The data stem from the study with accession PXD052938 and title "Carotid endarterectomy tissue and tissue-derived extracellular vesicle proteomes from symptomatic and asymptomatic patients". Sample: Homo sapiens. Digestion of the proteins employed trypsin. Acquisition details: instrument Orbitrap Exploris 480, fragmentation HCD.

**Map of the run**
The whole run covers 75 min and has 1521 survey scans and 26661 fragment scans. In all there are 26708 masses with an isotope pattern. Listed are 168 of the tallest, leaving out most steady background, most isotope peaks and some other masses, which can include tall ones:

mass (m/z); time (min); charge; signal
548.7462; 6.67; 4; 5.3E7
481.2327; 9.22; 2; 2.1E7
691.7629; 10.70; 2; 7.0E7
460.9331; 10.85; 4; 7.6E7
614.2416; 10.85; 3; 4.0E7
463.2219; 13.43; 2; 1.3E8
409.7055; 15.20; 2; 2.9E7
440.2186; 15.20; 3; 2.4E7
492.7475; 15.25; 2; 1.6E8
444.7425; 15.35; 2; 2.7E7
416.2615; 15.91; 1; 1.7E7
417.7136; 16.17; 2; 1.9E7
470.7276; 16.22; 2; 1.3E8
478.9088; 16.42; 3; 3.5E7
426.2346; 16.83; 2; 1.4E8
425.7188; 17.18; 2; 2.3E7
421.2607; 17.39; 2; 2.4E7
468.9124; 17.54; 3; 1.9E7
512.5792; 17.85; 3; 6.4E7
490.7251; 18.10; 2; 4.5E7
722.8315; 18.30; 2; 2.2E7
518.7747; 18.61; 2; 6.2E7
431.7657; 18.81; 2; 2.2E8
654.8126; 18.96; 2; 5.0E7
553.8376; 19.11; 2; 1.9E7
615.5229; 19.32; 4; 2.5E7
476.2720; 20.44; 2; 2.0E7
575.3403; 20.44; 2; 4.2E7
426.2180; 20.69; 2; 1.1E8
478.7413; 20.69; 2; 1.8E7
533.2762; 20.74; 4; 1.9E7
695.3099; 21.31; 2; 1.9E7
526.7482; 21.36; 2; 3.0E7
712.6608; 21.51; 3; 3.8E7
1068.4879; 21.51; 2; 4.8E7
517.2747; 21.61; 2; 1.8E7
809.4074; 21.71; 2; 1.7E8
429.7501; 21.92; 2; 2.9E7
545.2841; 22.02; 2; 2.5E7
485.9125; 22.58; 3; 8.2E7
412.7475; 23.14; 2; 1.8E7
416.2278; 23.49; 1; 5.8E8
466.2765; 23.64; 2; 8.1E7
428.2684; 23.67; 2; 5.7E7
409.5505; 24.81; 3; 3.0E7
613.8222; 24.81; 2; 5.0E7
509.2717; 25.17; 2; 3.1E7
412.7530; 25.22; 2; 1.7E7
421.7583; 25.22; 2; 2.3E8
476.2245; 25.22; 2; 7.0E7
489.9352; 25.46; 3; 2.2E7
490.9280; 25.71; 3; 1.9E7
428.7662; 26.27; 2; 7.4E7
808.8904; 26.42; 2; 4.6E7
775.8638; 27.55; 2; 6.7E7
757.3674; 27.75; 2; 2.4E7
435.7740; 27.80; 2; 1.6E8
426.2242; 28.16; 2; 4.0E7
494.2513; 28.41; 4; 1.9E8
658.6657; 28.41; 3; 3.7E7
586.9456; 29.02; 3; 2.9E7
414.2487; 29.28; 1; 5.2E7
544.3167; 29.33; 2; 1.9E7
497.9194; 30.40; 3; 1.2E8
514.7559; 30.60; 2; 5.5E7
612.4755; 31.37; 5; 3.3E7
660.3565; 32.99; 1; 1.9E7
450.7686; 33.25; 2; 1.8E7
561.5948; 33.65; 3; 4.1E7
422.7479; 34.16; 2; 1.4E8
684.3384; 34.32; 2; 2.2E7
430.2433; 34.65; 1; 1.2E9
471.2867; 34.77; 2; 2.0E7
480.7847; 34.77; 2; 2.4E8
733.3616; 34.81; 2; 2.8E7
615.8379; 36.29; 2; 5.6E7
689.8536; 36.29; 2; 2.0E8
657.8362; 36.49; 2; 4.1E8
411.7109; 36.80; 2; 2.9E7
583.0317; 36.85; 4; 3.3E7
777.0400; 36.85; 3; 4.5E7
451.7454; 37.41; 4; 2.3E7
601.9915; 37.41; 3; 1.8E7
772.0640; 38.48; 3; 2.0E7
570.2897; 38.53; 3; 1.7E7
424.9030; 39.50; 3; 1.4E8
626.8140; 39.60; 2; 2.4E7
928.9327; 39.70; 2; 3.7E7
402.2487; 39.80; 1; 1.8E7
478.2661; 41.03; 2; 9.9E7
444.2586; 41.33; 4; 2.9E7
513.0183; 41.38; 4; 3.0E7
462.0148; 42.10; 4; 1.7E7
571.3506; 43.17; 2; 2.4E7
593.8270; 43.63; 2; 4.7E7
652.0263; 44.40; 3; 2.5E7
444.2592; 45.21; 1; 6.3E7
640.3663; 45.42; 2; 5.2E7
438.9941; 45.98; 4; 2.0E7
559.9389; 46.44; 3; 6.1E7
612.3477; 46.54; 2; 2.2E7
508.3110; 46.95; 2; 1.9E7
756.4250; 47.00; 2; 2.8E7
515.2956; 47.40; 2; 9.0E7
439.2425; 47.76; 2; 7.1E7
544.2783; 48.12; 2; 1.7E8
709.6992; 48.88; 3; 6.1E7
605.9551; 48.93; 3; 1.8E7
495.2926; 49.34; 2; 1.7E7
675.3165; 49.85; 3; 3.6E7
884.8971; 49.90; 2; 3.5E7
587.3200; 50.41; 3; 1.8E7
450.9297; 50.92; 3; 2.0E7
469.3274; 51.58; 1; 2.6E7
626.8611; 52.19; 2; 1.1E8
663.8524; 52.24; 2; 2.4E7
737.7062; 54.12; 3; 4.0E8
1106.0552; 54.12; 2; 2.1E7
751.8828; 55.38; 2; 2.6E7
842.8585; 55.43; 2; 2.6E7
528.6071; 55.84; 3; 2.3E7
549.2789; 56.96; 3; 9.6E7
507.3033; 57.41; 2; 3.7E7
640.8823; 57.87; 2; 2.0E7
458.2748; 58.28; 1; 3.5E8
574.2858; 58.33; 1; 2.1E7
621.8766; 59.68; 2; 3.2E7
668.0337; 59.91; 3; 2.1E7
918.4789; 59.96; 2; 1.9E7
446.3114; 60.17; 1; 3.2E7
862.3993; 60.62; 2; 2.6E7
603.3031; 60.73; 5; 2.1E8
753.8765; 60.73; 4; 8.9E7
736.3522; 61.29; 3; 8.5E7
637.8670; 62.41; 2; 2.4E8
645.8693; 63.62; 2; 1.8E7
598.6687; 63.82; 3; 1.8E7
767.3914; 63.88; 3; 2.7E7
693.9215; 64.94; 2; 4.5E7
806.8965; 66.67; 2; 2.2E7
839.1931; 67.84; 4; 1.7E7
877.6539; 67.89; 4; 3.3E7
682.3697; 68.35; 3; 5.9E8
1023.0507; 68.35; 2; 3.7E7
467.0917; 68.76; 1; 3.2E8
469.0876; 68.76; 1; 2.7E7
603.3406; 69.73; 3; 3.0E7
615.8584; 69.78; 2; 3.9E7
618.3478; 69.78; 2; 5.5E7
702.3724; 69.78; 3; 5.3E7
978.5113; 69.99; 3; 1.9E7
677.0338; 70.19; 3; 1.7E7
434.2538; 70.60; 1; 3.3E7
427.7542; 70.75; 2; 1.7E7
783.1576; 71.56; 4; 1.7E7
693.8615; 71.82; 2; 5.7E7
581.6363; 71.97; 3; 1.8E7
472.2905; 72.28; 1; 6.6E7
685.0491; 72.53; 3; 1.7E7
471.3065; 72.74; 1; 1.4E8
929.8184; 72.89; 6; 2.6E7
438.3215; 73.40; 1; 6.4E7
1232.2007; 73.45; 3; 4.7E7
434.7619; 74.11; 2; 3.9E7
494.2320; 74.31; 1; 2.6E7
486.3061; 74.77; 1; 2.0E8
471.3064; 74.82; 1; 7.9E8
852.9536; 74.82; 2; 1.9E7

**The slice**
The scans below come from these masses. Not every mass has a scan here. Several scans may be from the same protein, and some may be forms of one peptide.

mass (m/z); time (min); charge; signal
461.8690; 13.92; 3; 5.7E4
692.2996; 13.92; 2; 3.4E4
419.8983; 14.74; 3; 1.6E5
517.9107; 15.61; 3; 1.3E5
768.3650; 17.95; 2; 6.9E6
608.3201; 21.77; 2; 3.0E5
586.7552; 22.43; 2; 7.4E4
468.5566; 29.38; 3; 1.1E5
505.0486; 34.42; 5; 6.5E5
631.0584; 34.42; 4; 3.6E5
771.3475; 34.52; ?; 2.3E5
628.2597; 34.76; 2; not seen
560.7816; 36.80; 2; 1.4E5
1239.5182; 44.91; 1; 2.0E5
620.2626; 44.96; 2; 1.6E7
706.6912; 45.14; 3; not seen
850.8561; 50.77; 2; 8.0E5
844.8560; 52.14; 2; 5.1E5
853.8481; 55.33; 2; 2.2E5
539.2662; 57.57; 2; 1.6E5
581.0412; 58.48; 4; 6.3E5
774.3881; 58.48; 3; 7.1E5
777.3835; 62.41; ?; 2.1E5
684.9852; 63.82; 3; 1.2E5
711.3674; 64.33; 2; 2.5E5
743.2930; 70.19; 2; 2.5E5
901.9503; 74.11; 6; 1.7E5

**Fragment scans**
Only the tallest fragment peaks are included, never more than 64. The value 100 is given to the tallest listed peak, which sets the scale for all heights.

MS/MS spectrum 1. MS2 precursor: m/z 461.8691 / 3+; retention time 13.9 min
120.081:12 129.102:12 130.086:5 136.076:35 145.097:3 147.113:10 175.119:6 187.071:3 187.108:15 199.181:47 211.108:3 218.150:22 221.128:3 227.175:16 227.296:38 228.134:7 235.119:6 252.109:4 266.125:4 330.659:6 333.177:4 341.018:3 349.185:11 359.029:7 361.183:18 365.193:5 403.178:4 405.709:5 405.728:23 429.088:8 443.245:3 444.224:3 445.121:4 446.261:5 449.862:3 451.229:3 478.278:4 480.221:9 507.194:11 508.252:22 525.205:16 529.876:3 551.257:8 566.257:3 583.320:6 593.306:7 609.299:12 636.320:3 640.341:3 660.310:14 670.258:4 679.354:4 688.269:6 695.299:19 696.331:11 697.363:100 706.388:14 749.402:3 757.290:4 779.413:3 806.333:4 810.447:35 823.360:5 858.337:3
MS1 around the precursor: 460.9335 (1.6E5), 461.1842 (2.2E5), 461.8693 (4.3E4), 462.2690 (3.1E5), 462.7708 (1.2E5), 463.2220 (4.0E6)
Candidate peptides:
1. HQDGSYSTFGER (near certain)
From: Pregnancy zone protein (PZP, P20742)
Annotation:
- immonium Y, 136.076
- y4, 508.252
- y3, 361.183
- b5, 525.205
- immonium F, 120.081
- y5, 609.299
- b5-H2O, 507.194
- y6, 696.331
- y1, 175.119
- b6, 688.269
- b6-H2O, 670.258
- b7-H2O, 757.290
- b2, 266.125
- b8-H2O, 858.337
Looks chimeric with: ILGGHLDAK (2+), giving y1 147.113, y2 218.150, b2 227.175, y3 333.177, y4 446.261, b5 478.278, y5 583.320, y6 640.341, y7 697.363, b7 706.388, y8 810.447

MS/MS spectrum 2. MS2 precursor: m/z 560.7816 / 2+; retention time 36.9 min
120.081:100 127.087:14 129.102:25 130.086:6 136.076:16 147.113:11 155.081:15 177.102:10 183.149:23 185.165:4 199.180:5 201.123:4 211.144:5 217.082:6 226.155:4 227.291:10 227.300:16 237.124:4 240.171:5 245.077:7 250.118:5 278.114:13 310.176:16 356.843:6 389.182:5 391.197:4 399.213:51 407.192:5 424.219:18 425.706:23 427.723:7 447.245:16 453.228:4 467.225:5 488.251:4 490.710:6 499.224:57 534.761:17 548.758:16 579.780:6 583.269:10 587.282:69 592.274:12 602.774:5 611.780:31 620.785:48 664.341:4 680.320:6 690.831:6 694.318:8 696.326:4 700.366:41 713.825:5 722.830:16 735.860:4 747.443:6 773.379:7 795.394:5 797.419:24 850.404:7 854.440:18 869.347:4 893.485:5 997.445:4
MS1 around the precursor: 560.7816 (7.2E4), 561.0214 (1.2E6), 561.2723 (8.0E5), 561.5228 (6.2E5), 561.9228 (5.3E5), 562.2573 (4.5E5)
Candidate peptides:
1. DEEGAIVM(+15.99)LK (very likely)
From: Spectrin beta chain, erythrocytic (SPTB, P11277)
Annotation:
- y1-H2O, 129.102
- y1, 147.113
- b2, 245.077
- y7, 747.443
- y1-NH3, 130.086
- a2, 217.082
- b7-H2O, 696.326
Looks chimeric with: KPDVSHGEM(+15.99)VSGFGPIYNYK (4+), giving b2 226.155, y2 310.176, y3 424.219, y4 587.282, b6 664.341, y5 700.366, y6 797.419, b8 850.404, y7 854.440, b9 997.445

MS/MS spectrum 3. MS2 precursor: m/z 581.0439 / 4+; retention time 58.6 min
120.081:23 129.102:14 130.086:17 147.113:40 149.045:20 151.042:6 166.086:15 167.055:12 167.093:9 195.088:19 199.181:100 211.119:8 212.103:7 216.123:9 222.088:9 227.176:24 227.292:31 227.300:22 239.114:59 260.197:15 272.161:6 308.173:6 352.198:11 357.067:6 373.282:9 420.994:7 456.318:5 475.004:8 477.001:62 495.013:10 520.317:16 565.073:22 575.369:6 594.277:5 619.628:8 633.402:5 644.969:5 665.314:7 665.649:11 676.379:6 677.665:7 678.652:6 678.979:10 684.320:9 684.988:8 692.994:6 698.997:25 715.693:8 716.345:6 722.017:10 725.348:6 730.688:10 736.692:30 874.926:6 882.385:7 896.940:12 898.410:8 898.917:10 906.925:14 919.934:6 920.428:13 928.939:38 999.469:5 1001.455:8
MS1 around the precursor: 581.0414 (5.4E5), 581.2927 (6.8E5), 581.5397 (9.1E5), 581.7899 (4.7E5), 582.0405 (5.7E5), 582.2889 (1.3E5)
Candidate peptides:
1. IITHPNFNGNTLDNDIM(+15.99)LIK with a sodium ion in place of a proton (+21.982 Da); the site is not settled (very likely)
From: Trypsin (P00761, Sus scrofa), a common contaminant
Annotation:
- a2, 199.181
- internal TH, 239.114
- y1, 147.113
- y16++, 928.939
- y19+++, 736.692
- y18+++, 698.997
- b2, 227.176
- immonium F, 120.081
- y1-NH3, 130.086
- y4, 520.317
- y2, 260.197
- y1-H2O, 129.102
- y16-NH3++, 920.428
- y17+++ isotope, 665.649
- internal ITH, 352.198
- y3, 373.282
- internal TH-CO, 211.119
- y17+++, 665.314
- internal PN, 212.103
- y16-H2O++, 919.934
- b6, 676.379
- y8, 999.469
- y5, 633.402
- y4-CH4SO, 456.318

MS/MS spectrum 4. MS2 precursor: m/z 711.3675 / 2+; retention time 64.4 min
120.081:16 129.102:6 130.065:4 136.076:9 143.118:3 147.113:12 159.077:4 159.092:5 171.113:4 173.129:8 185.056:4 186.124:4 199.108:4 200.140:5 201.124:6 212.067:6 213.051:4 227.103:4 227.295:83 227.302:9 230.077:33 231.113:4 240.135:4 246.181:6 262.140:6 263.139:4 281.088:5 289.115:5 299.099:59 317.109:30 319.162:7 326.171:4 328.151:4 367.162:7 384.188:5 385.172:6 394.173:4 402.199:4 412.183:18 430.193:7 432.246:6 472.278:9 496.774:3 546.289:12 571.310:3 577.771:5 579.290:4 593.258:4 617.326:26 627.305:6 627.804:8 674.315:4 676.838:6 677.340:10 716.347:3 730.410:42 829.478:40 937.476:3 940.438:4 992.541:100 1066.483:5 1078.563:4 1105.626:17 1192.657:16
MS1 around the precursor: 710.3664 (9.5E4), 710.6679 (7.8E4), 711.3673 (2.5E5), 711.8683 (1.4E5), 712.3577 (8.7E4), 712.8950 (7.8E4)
Candidate peptides:
1. DNSIYVLANLGDK (near certain)
From: Pantetheine hydrolase VNN2 (VNN2, O95498)
Annotation:
- y9, 992.541
- b3-H2O, 299.099
- y7, 730.410
- y8, 829.478
- b2, 230.077
- b3, 317.109
- y6, 617.326
- b4-H2O, 412.183
- y10, 1105.626
- y11, 1192.657
- y1, 147.113
- y5, 546.289
- immonium Y, 136.076
- internal SI-CO, 173.129
- b4, 430.193
- y3, 319.162
- y2, 262.140
- internal SI, 201.124
- y4, 432.246
- y1-H2O, 129.102
- b2-H2O, 212.067
- a3, 289.115
- a4, 402.199
- internal LG, 171.113
- internal YV, 263.139
- b2-NH3, 213.051
- b6-H2O, 674.315
- b5, 593.258
- y9++, 496.774
- internal LG-CO, 143.118

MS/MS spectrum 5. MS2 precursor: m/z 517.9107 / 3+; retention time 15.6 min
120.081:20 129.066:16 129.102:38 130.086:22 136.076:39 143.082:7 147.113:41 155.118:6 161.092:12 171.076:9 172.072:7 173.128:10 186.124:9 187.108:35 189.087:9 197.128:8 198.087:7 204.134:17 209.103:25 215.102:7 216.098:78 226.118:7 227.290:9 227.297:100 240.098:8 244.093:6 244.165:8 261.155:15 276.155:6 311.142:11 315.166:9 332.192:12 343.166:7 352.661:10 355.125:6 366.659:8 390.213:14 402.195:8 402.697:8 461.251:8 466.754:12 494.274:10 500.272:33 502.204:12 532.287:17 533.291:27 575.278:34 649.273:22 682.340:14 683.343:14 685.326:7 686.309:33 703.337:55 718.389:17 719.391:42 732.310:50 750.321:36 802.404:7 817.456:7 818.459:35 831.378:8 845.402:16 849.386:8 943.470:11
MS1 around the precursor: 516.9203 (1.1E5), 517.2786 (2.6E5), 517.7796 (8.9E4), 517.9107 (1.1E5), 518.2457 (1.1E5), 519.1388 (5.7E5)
Candidate peptides: no confident match

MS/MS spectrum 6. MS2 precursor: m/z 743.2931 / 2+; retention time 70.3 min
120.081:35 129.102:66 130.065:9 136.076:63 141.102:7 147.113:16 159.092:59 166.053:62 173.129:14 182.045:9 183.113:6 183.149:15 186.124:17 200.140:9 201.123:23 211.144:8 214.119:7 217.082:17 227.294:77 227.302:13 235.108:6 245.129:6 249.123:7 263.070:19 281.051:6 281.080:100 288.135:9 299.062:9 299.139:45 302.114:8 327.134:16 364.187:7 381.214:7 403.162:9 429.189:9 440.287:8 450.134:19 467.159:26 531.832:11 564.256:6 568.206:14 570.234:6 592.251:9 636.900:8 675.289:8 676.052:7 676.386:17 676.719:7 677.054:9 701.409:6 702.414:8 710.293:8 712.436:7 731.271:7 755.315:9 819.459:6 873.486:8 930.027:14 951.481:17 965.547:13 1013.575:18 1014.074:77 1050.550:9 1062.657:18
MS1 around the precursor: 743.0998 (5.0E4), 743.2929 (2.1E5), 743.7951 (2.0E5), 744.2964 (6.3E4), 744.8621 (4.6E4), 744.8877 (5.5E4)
Candidate peptides:
1. YYWGGQYTWDM(+15.99) (near certain)
From: Fibrinogen beta chain (FGB, P02675)
Annotation:
- y2, 281.080
- immonium Y, 136.076
- y1, 166.053
- immonium W, 159.092
- a2, 299.139
- y3, 467.159
- y2-H2O, 263.070
- y2-CH4SO, 217.082
- b2, 327.134
- y4, 568.206
- b6, 755.315
- y3-CH4SO, 403.162
- internal WGGQ, 429.189
- y5, 731.271
- b4, 570.234

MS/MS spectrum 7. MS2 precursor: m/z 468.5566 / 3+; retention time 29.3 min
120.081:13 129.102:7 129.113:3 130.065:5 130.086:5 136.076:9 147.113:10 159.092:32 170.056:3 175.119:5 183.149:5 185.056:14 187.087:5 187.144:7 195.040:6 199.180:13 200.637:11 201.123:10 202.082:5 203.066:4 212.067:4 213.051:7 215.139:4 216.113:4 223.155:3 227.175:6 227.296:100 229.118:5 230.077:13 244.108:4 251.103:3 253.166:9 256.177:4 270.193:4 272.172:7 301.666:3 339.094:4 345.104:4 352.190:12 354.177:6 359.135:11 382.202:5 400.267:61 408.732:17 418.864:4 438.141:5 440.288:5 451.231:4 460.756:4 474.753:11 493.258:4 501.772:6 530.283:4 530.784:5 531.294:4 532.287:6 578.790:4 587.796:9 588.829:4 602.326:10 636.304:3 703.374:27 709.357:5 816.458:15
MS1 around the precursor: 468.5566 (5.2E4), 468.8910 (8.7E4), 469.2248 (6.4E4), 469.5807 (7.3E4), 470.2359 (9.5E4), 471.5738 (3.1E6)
Candidate peptides:
1. DNDGWLTSDPRK (near certain)
From: Fibrinogen beta chain (FGB, P02675)
Annotation:
- y3, 400.267
- immonium W, 159.092
- y6, 703.374
- y7++, 408.732
- y7, 816.458
- internal SD-H2O, 185.056
- b2, 230.077
- y6++, 352.190
- y3++, 200.637
- internal DGW, 359.135
- y5, 602.326
- y1, 147.113
- y10++, 587.796
- y1-H2O, 129.102
- internal LT-CO, 187.144
- b2-NH3, 213.051
- y8++, 501.772
- y1-NH3, 130.086
- a2, 202.082
- y9++ isotope, 530.784
- y8-NH3++, 493.258
- y10-H2O++, 578.790
- internal GW, 244.108
- internal SD, 203.066
- b2-H2O, 212.067
- internal GW-CO, 216.113
- y9++, 530.283
- internal LT, 215.139
- b3, 345.104
- y5++, 301.666
- immonium R, 129.113
- y11-NH3++, 636.304

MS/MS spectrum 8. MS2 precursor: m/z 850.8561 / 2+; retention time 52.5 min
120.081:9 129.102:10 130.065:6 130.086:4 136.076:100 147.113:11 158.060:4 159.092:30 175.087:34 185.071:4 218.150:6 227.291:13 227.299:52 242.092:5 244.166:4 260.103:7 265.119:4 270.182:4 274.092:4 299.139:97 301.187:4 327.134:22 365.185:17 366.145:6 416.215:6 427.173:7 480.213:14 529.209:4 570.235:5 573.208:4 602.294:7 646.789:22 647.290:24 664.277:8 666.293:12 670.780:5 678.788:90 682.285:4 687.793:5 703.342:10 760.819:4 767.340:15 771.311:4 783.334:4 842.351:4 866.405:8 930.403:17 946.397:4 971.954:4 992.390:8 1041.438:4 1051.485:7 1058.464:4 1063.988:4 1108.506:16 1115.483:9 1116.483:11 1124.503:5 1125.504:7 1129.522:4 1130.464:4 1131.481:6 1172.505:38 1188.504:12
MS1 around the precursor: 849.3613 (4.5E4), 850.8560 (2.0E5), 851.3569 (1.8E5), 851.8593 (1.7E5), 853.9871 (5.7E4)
Candidate peptides:
1. YYW(+15.99)GGQYTWDM(+15.99)AK (likely)
From: Fibrinogen beta chain (FGB, P02675), if the peptide is right
Annotation:
- immonium Y, 136.076
- a2, 299.139
- y11-H2O++, 678.788
- y10, 1172.505
- immonium W, 159.092
- b2, 327.134
- y3, 365.185
- y7, 930.403
- y10-CH4SO, 1108.506
- y6, 767.340
- y4, 480.213
- y5, 666.293
- y1, 147.113
- y9 isotope, 1116.483
- y6-CH4SO, 703.342
- y1-H2O, 129.102
- y9, 1115.483
- y7-CH4SO, 866.405
- internal W(+15.99)G, 260.103
- y9-CH4SO, 1051.485
- y5-CH4SO, 602.294
- internal YW(+15.99), 366.145
- y2, 218.150
- y4-CH4SO, 416.215
- y11++, 687.793
- precursor-NH3++, 842.351
- y1-NH3, 130.086
- y3-CH4SO, 301.187
- y8-NH3, 1041.438
- b6, 771.311
- y8, 1058.464
- b3, 529.209
- internal YT, 265.119
- y12-NH3++, 760.819

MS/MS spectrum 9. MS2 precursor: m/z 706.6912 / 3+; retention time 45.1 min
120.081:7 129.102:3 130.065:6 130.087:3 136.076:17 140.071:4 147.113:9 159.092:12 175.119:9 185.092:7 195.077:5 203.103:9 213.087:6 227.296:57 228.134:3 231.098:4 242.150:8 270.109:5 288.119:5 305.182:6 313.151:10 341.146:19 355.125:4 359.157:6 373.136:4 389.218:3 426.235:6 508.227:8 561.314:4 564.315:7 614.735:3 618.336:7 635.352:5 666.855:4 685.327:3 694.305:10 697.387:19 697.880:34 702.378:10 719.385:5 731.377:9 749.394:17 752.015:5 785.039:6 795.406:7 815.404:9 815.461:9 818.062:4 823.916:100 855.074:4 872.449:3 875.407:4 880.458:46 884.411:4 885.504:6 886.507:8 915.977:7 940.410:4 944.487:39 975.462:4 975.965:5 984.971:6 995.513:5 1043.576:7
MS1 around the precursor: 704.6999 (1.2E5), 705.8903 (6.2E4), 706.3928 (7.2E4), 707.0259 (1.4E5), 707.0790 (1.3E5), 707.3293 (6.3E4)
Candidate peptides:
1. ETGAIGQERVDNVNAFIER (near certain)
From: Spectrin beta chain, erythrocytic (SPTB, P11277)
Annotation:
- y14++, 823.916
- y15++, 880.458
- y17++, 944.487
- b4-H2O, 341.146
- y6, 749.394
- a2, 203.103
- y12++, 731.377
- y1, 175.119
- y14-NH3++, 815.404
- internal GAI, 242.150
- y16++, 915.977
- y13++, 795.406
- y4, 564.315
- immonium F, 120.081
- b4, 359.157
- b2-H2O, 213.087
- y5, 635.352
- b3, 288.119
- b3-H2O, 270.109
- b2, 231.098
- y11++, 666.855

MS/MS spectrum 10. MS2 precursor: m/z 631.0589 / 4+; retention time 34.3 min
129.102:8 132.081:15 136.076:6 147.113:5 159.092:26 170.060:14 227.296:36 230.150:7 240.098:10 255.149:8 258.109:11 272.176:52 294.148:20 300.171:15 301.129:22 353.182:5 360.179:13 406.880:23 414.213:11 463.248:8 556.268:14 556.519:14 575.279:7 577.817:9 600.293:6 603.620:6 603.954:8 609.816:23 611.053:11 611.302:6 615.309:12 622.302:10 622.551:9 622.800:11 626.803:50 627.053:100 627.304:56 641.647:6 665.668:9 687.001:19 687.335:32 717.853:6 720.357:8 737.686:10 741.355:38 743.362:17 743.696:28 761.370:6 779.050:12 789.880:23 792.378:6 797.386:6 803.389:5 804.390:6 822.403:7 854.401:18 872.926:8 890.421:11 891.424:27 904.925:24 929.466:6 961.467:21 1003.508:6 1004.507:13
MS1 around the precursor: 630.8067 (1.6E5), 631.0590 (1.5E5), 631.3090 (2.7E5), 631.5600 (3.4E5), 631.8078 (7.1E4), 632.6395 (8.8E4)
Candidate peptides:
1. WIYHLTEGSTDLRTEGRPDM(+15.99)K (near certain)
From: Apolipoprotein M (APOM, O95445)
Annotation:
- precursor-NH3++++ isotope, 627.053
- precursor-NH3++++ 2nd isotope, 627.304
- a2, 272.176
- precursor-NH3++++, 626.803
- y19+++, 741.355
- y18+++ isotope, 687.335
- b19+++ isotope, 743.696
- immonium W, 159.092
- y16++, 904.925
- y10+++, 406.880
- y10++, 609.816
- y14++, 789.880
- internal YH, 301.129
- y17++, 961.467
- y2, 294.148
- y18+++, 687.001
- y15++, 854.401
- b19+++, 743.362
- b2, 300.171
- y19++++, 556.268
- y19++++ isotope, 556.519
- y6++, 360.179
- y20+++, 779.050
- internal IYH, 414.213
- y10-CH4SO++, 577.817
- y1-H2O, 129.102
- y16+++ isotope, 603.954
- y16-CH4SO++, 872.926
- y2-CH4SO, 230.150
- y15-CH4SO++, 822.403
- y13++, 761.370
- b4, 600.293
- y17-CH4SO++, 929.466
- b20+++, 792.378
- y16+++, 603.620
- immonium Y, 136.076
- y12++, 717.853
- y1, 147.113

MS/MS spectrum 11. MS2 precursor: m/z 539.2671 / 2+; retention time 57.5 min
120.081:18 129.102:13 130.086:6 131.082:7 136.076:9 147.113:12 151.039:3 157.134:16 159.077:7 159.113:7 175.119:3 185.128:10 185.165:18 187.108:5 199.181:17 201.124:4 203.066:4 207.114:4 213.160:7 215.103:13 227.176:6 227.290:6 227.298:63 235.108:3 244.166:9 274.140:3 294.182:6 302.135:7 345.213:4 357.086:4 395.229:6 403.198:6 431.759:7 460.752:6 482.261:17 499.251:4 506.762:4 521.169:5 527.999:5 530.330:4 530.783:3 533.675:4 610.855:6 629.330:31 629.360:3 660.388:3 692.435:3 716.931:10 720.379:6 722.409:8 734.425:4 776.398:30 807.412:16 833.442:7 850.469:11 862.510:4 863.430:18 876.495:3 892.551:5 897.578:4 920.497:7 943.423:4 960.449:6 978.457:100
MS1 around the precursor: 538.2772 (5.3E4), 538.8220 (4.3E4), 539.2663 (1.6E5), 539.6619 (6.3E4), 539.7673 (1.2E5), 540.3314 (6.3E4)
Candidate peptides:
1. VN(+0.98)SFFSTFK (near certain)
From: Apolipoprotein A-IV (APOA4, P06727)
Annotation:
- y8, 978.457
- y5, 629.330
- y6, 776.398
- immonium F, 120.081
- y7, 863.430
- y4, 482.261
- b2, 215.103
- y1-H2O, 129.102
- y1, 147.113
- b3, 302.135
- y3, 395.229
- y2, 294.182
- y8-H2O, 960.449
- y1-NH3, 130.086
- a2, 187.108
- internal N(+0.98)S, 203.066
- internal SF-CO, 207.114
- internal SF, 235.108
- a3, 274.140

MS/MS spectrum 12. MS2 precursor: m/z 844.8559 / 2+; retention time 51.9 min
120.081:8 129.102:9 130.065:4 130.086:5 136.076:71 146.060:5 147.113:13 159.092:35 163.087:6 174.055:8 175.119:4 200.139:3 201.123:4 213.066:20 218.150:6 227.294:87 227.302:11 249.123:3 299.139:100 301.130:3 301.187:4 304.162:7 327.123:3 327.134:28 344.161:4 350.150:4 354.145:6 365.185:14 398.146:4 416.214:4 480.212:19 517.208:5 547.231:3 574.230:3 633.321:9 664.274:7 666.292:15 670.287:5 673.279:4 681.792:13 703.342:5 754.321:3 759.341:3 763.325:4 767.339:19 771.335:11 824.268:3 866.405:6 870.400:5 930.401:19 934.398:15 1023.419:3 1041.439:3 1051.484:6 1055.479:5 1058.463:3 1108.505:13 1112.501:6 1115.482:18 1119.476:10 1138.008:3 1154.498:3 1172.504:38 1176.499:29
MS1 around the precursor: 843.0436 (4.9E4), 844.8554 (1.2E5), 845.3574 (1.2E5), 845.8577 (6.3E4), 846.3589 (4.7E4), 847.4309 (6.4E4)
Candidate peptides:
1. YYW(+3.99)GGQYTWDM(+15.99)AK (very likely)
From: Fibrinogen beta chain (FGB, P02675)
Annotation:
- a2, 299.139
- immonium Y, 136.076
- y10, 1172.504
- immonium W, 159.092
- b2, 327.134
- y7, 930.401
- y4, 480.212
- y6, 767.339
- y9, 1115.482
- y5, 666.292
- y3, 365.185
- y1, 147.113
- y10-CH4SO, 1108.505
- y11++, 681.792
- y1-H2O, 129.102
- y2, 218.150
- y7-CH4SO, 866.405
- internal YW(+3.99), 354.145
- y9-CH4SO, 1051.484
- y6-CH4SO, 703.342
- y1-NH3, 130.086
- b3, 517.208
- y2-NH3, 201.123
- y4-CH4SO, 416.214
- y3-CH4SO, 301.187
- y11-NH3++, 673.279
- y12++, 763.325
- y8-NH3, 1041.439
- b8, 1023.419
- y8, 1058.463
- y10-H2O, 1154.498
- y12-H2O++, 754.321
- b4, 574.230
- y2-H2O, 200.139

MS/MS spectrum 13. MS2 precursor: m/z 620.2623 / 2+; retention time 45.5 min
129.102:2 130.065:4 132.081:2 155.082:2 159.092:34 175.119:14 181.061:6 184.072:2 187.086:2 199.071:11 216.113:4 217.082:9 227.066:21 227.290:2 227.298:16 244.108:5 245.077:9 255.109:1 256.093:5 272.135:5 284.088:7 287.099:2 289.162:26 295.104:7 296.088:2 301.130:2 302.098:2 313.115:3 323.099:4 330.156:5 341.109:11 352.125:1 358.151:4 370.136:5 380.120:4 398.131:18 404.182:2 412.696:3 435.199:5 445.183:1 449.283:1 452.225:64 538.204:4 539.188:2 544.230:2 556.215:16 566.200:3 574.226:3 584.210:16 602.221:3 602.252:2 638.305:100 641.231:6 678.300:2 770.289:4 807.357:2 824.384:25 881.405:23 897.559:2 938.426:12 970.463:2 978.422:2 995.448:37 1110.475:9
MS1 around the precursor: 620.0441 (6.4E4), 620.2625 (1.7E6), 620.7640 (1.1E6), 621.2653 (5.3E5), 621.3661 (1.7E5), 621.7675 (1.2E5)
Candidate peptides:
1. EDGGGWWYNR (near certain)
From: Fibrinogen beta chain (FGB, P02675)
Annotation:
- y4, 638.305
- y3, 452.225
- y8, 995.448
- immonium W, 159.092
- y2, 289.162
- y5, 824.384
- y6, 881.405
- b2-H2O, 227.066
- b5-H2O, 398.131
- b6-H2O, 584.210
- y1, 175.119
- y7, 938.426
- b4-H2O, 341.109
- a2, 217.082
- b2, 245.077
- y9, 1110.475
- b3-H2O, 284.088
- internal GW, 244.108
- y3-NH3, 435.199
- y2-NH3, 272.135
- internal GGGW, 358.151
- internal GW-CO, 216.113
- b7-H2O, 770.289
- y5++, 412.696
- a6, 574.226
- b6, 602.221
- y5-NH3, 807.357
- b3, 302.098
- y5-NH3++, 404.182
- internal DGGG, 287.099
- y8-NH3, 978.422
- internal GGW, 301.130

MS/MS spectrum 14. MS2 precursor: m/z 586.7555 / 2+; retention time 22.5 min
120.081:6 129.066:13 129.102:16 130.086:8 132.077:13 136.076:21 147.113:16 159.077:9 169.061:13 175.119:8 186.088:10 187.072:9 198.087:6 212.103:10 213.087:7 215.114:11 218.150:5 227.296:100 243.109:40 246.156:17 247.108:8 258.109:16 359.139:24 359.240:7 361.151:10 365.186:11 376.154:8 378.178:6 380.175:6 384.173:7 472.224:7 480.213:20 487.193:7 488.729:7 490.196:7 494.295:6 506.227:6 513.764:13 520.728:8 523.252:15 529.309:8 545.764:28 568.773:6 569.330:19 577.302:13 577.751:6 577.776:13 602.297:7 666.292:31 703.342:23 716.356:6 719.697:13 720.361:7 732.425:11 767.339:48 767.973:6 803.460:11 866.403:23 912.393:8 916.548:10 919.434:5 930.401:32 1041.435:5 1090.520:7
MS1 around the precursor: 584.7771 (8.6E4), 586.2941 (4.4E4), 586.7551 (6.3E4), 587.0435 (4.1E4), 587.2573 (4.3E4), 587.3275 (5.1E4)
Compared with scan 12, this peptide measures about 516.20 Da lighter. Recurring here: that scan's y1, y2, y3, y4, y5, y6 and y7.
Candidate peptides:
1. GGQYTWDM(+15.99)AK (near certain)
From: Fibrinogen beta chain (FGB, P02675)
Annotation:
- y6, 767.339
- b3, 243.109
- y7, 930.401
- y5, 666.292
- y6-CH4SO, 703.342
- y7-CH4SO, 866.403
- immonium Y, 136.076
- y4, 480.213
- y1, 147.113
- y1-H2O, 129.102
- y3, 365.186
- a3, 215.114
- y7-H2O, 912.393
- y8-H2O++, 520.728
- y1-NH3, 130.086
- y6++, 384.173
- y5-CH4SO, 602.297
- b5-NH3, 490.196
- precursor-H2O++, 577.751
- y8-NH3, 1041.435
- y2, 218.150

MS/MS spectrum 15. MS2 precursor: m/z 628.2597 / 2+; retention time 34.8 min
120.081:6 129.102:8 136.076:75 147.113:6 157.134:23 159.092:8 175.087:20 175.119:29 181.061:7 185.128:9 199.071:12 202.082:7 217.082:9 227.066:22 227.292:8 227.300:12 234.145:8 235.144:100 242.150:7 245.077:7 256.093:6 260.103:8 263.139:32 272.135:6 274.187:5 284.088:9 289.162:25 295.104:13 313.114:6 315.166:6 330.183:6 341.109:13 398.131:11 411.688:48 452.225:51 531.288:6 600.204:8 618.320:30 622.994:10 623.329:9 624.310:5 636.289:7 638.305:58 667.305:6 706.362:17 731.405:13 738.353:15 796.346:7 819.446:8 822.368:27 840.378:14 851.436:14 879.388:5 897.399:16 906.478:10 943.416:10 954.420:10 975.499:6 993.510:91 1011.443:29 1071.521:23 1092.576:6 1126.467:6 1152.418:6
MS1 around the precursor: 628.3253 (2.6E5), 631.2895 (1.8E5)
Against scan 13, the neutral mass is about 15.99 Da heavier. Recurring here: that scan's b2, y1, y2, y3 and y4. Shifted by that mass: scan 13's y5 to 840.378, y6 to 897.399, y7 to 954.420, y8 to 1011.443, y9 to 1126.467.
Candidate peptides:
1. EDGGGW(+15.99)WYNR (likely)
From: Fibrinogen beta chain (FGB, P02675), if the peptide is right
Annotation:
- immonium Y, 136.076
- y4, 638.305
- y3, 452.225
- y8, 1011.443
- y1, 175.119
- y2, 289.162
- b2-H2O, 227.066
- y6, 897.399
- y5, 840.378
- b4-H2O, 341.109
- b5-H2O, 398.131
- y7, 954.420
- b3-H2O, 284.088
- a2, 217.082
- b6-H2O, 600.204
- immonium W, 159.092
- b2, 245.077
- y9, 1126.467
- y2-NH3, 272.135

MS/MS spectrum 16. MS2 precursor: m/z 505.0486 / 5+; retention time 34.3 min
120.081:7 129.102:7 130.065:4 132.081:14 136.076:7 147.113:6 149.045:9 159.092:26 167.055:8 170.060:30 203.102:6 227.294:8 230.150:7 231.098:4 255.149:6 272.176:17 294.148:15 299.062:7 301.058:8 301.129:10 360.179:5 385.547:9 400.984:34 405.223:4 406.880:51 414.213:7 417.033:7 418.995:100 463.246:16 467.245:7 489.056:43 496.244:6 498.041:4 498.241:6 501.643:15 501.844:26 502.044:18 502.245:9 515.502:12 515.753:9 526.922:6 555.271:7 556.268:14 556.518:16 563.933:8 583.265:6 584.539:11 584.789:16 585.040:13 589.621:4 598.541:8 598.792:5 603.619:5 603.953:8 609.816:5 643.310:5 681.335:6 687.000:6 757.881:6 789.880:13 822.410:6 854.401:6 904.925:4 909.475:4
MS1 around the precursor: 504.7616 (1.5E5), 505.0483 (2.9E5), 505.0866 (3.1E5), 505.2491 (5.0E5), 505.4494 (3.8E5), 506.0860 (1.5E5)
Same neutral mass as scan 10, in a different charge state and at about the same time. Recurring here: scan 10's y6++, y10++, y10+++, y14++, y15++, y16++, y16+++ and y18+++.
Candidate peptides:
1. WIYHLTEGSTDLRTEGRPDM(+15.99)K (very likely)
From: Apolipoprotein M (APOM, O95445)
Annotation:
- y10+++, 406.880
- precursor-NH3^5 isotope, 501.844
- immonium W, 159.092
- precursor-NH3^5 2nd isotope, 502.044
- a2, 272.176
- precursor-NH3^5, 501.643
- y2, 294.148
- y14++, 789.880
- precursor-NH3^5 3rd isotope, 502.245
- y16+++ isotope, 603.953
- immonium Y, 136.076
- y1-H2O, 129.102
- internal IYH, 414.213
- y2-CH4SO, 230.150
- y14-CH4SO++, 757.881
- y15++, 854.401
- y14+++, 526.922
- y1, 147.113
- y18+++, 687.000
- y6++, 360.179
- y16+++, 603.619
- y10++, 609.816
- y16++, 904.925

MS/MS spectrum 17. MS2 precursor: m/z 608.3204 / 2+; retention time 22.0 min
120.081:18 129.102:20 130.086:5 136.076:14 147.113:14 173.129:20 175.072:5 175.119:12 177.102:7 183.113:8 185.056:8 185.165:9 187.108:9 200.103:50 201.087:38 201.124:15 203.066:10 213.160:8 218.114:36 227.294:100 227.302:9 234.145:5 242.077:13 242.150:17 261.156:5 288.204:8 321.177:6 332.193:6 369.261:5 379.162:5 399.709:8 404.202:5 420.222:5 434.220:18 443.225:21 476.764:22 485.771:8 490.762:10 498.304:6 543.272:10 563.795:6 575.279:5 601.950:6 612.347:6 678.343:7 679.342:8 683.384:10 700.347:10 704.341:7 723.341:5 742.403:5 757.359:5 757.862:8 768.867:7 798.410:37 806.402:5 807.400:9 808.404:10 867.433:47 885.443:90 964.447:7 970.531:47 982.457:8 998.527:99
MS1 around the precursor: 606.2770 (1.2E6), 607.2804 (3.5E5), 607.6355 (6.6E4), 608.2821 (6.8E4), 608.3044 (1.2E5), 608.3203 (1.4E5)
Candidate peptides:
1. VLRENADSLQA (near certain)
From: Apolipoprotein A-IV (APOA4, P06727)
Annotation:
- b9, 998.527
- b8, 885.443
- y2-H2O, 200.103
- b8-H2O, 867.433
- a9, 970.531
- y2-NH3, 201.087
- b7, 798.410
- y2, 218.114
- b8++, 443.225
- internal SL-CO, 173.129
- b8-H2O++, 434.220
- internal LQ, 242.150
- internal SL, 201.124
- internal DS, 203.066
- b6, 683.384
- b9-H2O++, 490.762
- a2, 185.165
- internal SL-H2O, 183.113
- b7++, 399.709
- internal DS-H2O, 185.056
- b2, 213.160
- b10++, 563.795
- b4, 498.304
- b5, 612.347
- b3, 369.261
- internal DS-CO, 175.072

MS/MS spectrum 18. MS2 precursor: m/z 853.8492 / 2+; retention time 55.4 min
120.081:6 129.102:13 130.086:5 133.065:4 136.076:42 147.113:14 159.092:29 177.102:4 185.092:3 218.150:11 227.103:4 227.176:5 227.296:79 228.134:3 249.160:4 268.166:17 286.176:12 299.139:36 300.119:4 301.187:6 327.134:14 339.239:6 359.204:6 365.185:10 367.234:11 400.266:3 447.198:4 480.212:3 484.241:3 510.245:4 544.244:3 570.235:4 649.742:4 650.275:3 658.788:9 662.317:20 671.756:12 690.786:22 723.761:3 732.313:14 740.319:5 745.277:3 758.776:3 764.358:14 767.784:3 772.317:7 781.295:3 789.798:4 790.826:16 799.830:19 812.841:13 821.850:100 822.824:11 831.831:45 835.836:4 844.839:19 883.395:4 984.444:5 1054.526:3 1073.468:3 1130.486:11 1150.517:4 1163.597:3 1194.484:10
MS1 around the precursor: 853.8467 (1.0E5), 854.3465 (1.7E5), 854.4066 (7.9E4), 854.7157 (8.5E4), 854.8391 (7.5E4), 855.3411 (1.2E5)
Compared with scan 12, this peptide measures about 17.99 Da heavier. Shared peaks include scan 12's b2, y1, y2 and y3. Shifted by that mass, divided by the ion's charge: scan 12's y11++ to 690.786, y12++ to 772.317.
Candidate peptides:
1. YYWGGQYTWDM(+15.99)AK, carrying a sodium ion in place of a proton (+21.982 Da) at an undetermined site (very likely)
From: Fibrinogen beta chain (FGB, P02675)
Annotation:
- precursor-CH4SO++, 821.850
- immonium Y, 136.076
- a2, 299.139
- immonium W, 159.092
- y11++, 690.786
- precursor-H2O++, 844.839
- b2, 327.134
- y1, 147.113
- y1-H2O, 129.102
- y2, 218.150
- y10-CH4SO, 1130.486
- y10, 1194.484
- y3, 365.185
- y11-CH4SO++, 658.788
- y12++, 772.317
- y3-CH4SO, 301.187
- y1-NH3, 130.086
- y12-CH4SO++, 740.319
- b4, 570.235
- y9-CH4SO, 1073.468

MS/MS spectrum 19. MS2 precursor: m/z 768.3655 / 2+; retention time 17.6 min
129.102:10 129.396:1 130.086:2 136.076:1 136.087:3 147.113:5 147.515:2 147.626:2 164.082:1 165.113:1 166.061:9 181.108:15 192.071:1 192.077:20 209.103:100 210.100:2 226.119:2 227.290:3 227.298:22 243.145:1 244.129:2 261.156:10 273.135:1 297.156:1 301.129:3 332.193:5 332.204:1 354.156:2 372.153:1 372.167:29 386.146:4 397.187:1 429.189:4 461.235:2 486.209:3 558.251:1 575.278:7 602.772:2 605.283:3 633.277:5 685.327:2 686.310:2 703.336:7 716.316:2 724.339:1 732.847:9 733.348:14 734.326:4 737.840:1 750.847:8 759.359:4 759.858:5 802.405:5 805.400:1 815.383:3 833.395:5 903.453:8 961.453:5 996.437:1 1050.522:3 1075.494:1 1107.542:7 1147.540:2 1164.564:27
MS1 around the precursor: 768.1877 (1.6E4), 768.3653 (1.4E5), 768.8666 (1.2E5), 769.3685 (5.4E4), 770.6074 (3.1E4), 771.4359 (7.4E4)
Candidate peptides:
1. AHYGGFTVQNEANK (near certain)
From: Fibrinogen beta chain (FGB, P02675)
Annotation:
- b2, 209.103
- b3, 372.167
- y11, 1164.564
- a2, 181.108
- y13++ isotope, 733.348
- y2, 261.156
- y1-H2O, 129.102
- y13++, 732.847
- y8, 903.453
- y10, 1107.542
- y6, 703.336
- y5, 575.278
- y3, 332.193
- precursor-NH3++, 759.858
- b6, 633.277
- y1, 147.113
- b9, 961.453
- y7, 802.405
- b8, 833.395
- precursor-H2O++, 759.359
- b7, 734.326
- b4, 429.189
- b8-H2O, 815.383
- a6, 605.283
- y9, 1050.522
- internal HY, 301.129
- b5, 486.209
- y6-NH3, 686.310
- b11++, 602.772
- b3-H2O, 354.156
- y11-NH3, 1147.540
- b7-H2O, 716.316
- y2-NH3, 244.129
- y4, 461.235
- y1-NH3, 130.086
- y6-H2O, 685.327
- b10, 1075.494
- y2-H2O, 243.145
- internal HY-CO, 273.135
- internal QNE, 372.153
- y13-NH3++, 724.339
- immonium Y, 136.076
- y5-NH3, 558.251
- a8, 805.400

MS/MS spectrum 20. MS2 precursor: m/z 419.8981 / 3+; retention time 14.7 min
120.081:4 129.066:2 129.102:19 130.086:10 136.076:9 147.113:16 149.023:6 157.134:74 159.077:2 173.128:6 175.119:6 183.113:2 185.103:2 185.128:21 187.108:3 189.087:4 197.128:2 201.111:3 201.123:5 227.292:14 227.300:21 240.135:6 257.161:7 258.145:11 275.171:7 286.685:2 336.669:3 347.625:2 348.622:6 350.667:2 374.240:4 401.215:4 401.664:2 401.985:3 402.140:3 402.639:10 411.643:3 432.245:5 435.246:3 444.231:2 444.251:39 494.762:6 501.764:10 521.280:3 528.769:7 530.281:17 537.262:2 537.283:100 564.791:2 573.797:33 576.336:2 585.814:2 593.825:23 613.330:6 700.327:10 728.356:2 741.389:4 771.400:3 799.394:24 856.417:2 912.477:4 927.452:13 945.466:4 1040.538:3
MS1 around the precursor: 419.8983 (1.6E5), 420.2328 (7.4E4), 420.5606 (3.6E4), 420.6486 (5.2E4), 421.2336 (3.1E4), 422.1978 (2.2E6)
Candidate peptides:
1. ALADEREVVQK (near certain)
From: Spectrin beta chain, erythrocytic (SPTB, P11277)
Annotation:
- y9++, 537.283
- a2, 157.134
- y7++, 444.251
- y10++, 593.825
- b2, 185.128
- y1-H2O, 129.102
- y1, 147.113
- y2-NH3, 258.145
- y1-NH3, 130.086
- y8++, 501.764
- y2-H2O, 257.161
- y9-NH3++, 528.769
- y2, 275.171
- y3, 374.240
- y7-H2O++, 435.246

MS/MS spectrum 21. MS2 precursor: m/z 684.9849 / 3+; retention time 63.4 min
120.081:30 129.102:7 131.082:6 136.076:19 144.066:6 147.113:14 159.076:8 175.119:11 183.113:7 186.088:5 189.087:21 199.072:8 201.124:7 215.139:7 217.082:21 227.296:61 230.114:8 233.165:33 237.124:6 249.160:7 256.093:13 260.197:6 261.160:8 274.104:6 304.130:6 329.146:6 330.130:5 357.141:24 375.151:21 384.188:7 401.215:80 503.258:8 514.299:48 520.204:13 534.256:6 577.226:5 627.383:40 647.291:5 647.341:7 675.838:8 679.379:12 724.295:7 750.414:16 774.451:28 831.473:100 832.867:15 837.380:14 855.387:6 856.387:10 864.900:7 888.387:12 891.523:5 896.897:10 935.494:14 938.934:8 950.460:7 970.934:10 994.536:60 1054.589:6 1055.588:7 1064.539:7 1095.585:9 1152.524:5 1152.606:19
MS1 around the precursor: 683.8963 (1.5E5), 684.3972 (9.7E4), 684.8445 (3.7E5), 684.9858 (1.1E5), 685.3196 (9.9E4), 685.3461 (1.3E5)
Candidate peptides:
1. LFQDM(+15.99)LHSIDWM(+15.99)DEIK (very likely)
From: Spectrin beta chain, erythrocytic (SPTB, P11277)
Annotation:
- a2, 233.165
- immonium F, 120.081
- y6, 837.380
- y1, 147.113
- y14++, 896.897
- b2, 261.160
- y1-H2O, 129.102
- y14-CH4SO++, 864.900
- y2, 260.197
- y9, 1152.524
- y15+++, 647.291
Looks chimeric with: DTGTYGFLLPER (2+), giving y1 175.119, b2 217.082, b3 274.104, b4 375.151, y3 401.215, y4 514.299, y5 627.383, y6 774.451, y7 831.473, b8 855.387, y8 994.536, y9 1095.585, y10 1152.606

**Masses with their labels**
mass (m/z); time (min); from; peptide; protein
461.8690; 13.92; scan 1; HQDGSYSTFGER; PZP
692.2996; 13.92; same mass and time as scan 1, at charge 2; HQDGSYSTFGER; PZP
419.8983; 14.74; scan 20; ALADEREVVQK; SPTB
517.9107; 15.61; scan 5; not assigned; -
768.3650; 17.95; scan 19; AHYGGFTVQNEANK; FGB
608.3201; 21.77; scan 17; VLRENADSLQA; APOA4
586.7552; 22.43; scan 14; GGQYTWDM(+15.99)AK; FGB
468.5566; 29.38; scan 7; DNDGWLTSDPRK; FGB
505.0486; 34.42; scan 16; WIYHLTEGSTDLRTEGRPDM(+15.99)K; APOM
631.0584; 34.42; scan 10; WIYHLTEGSTDLRTEGRPDM(+15.99)K; APOM
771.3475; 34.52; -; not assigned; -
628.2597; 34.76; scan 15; EDGGGW(+15.99)WYNR (uncertain); FGB, if the peptide is right
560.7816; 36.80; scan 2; DEEGAIVM(+15.99)LK; SPTB
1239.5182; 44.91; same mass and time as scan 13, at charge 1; EDGGGWWYNR; FGB
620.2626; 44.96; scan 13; EDGGGWWYNR; FGB
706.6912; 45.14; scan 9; ETGAIGQERVDNVNAFIER; SPTB
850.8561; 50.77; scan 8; YYW(+15.99)GGQYTWDM(+15.99)AK (uncertain); FGB, if the peptide is right
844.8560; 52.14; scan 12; YYW(+3.99)GGQYTWDM(+15.99)AK; FGB
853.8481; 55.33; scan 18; YYWGGQYTWDM(+15.99)AK with a sodium ion in place of a proton (+21.982 Da); the site is not settled; FGB
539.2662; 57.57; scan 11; VN(+0.98)SFFSTFK; APOA4
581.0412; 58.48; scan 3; IITHPNFNGNTLDNDIM(+15.99)LIK plus a sodium ion in place of a proton (+21.982 Da), site not determined; Trypsin (P00761) of Sus scrofa, a contaminant
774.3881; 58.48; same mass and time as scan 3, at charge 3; IITHPNFNGNTLDNDIM(+15.99)LIK plus a sodium ion in place of a proton (+21.982 Da), site not determined; Trypsin (P00761) of Sus scrofa, a contaminant
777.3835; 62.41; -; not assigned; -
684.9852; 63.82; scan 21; LFQDM(+15.99)LHSIDWM(+15.99)DEIK; SPTB
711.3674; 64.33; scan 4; DNSIYVLANLGDK; VNN2
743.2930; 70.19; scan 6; YYWGGQYTWDM(+15.99); FGB
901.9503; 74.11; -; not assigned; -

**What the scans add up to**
- Scans 2, 9, 20 and 21: 4 peptides of Spectrin beta chain, erythrocytic (SPTB, P11277). These scans cover residues 47-57, 533-548, 1615-1624 and 1738-1756 of its 2137 residues.
- Scans 6, 7, 12, 13, 14, 18 and 19: 6 peptides of Fibrinogen beta chain (FGB, P02675). These scans cover residues 354-367, 411-422, 427-436 and 446-458 of its 491 residues. Scans 8 and 15 may belong here too.
- Scans 11 and 17: 2 peptides of Apolipoprotein A-IV (APOA4, P06727). These scans cover residues 167-177 and 351-359 of its 396 residues.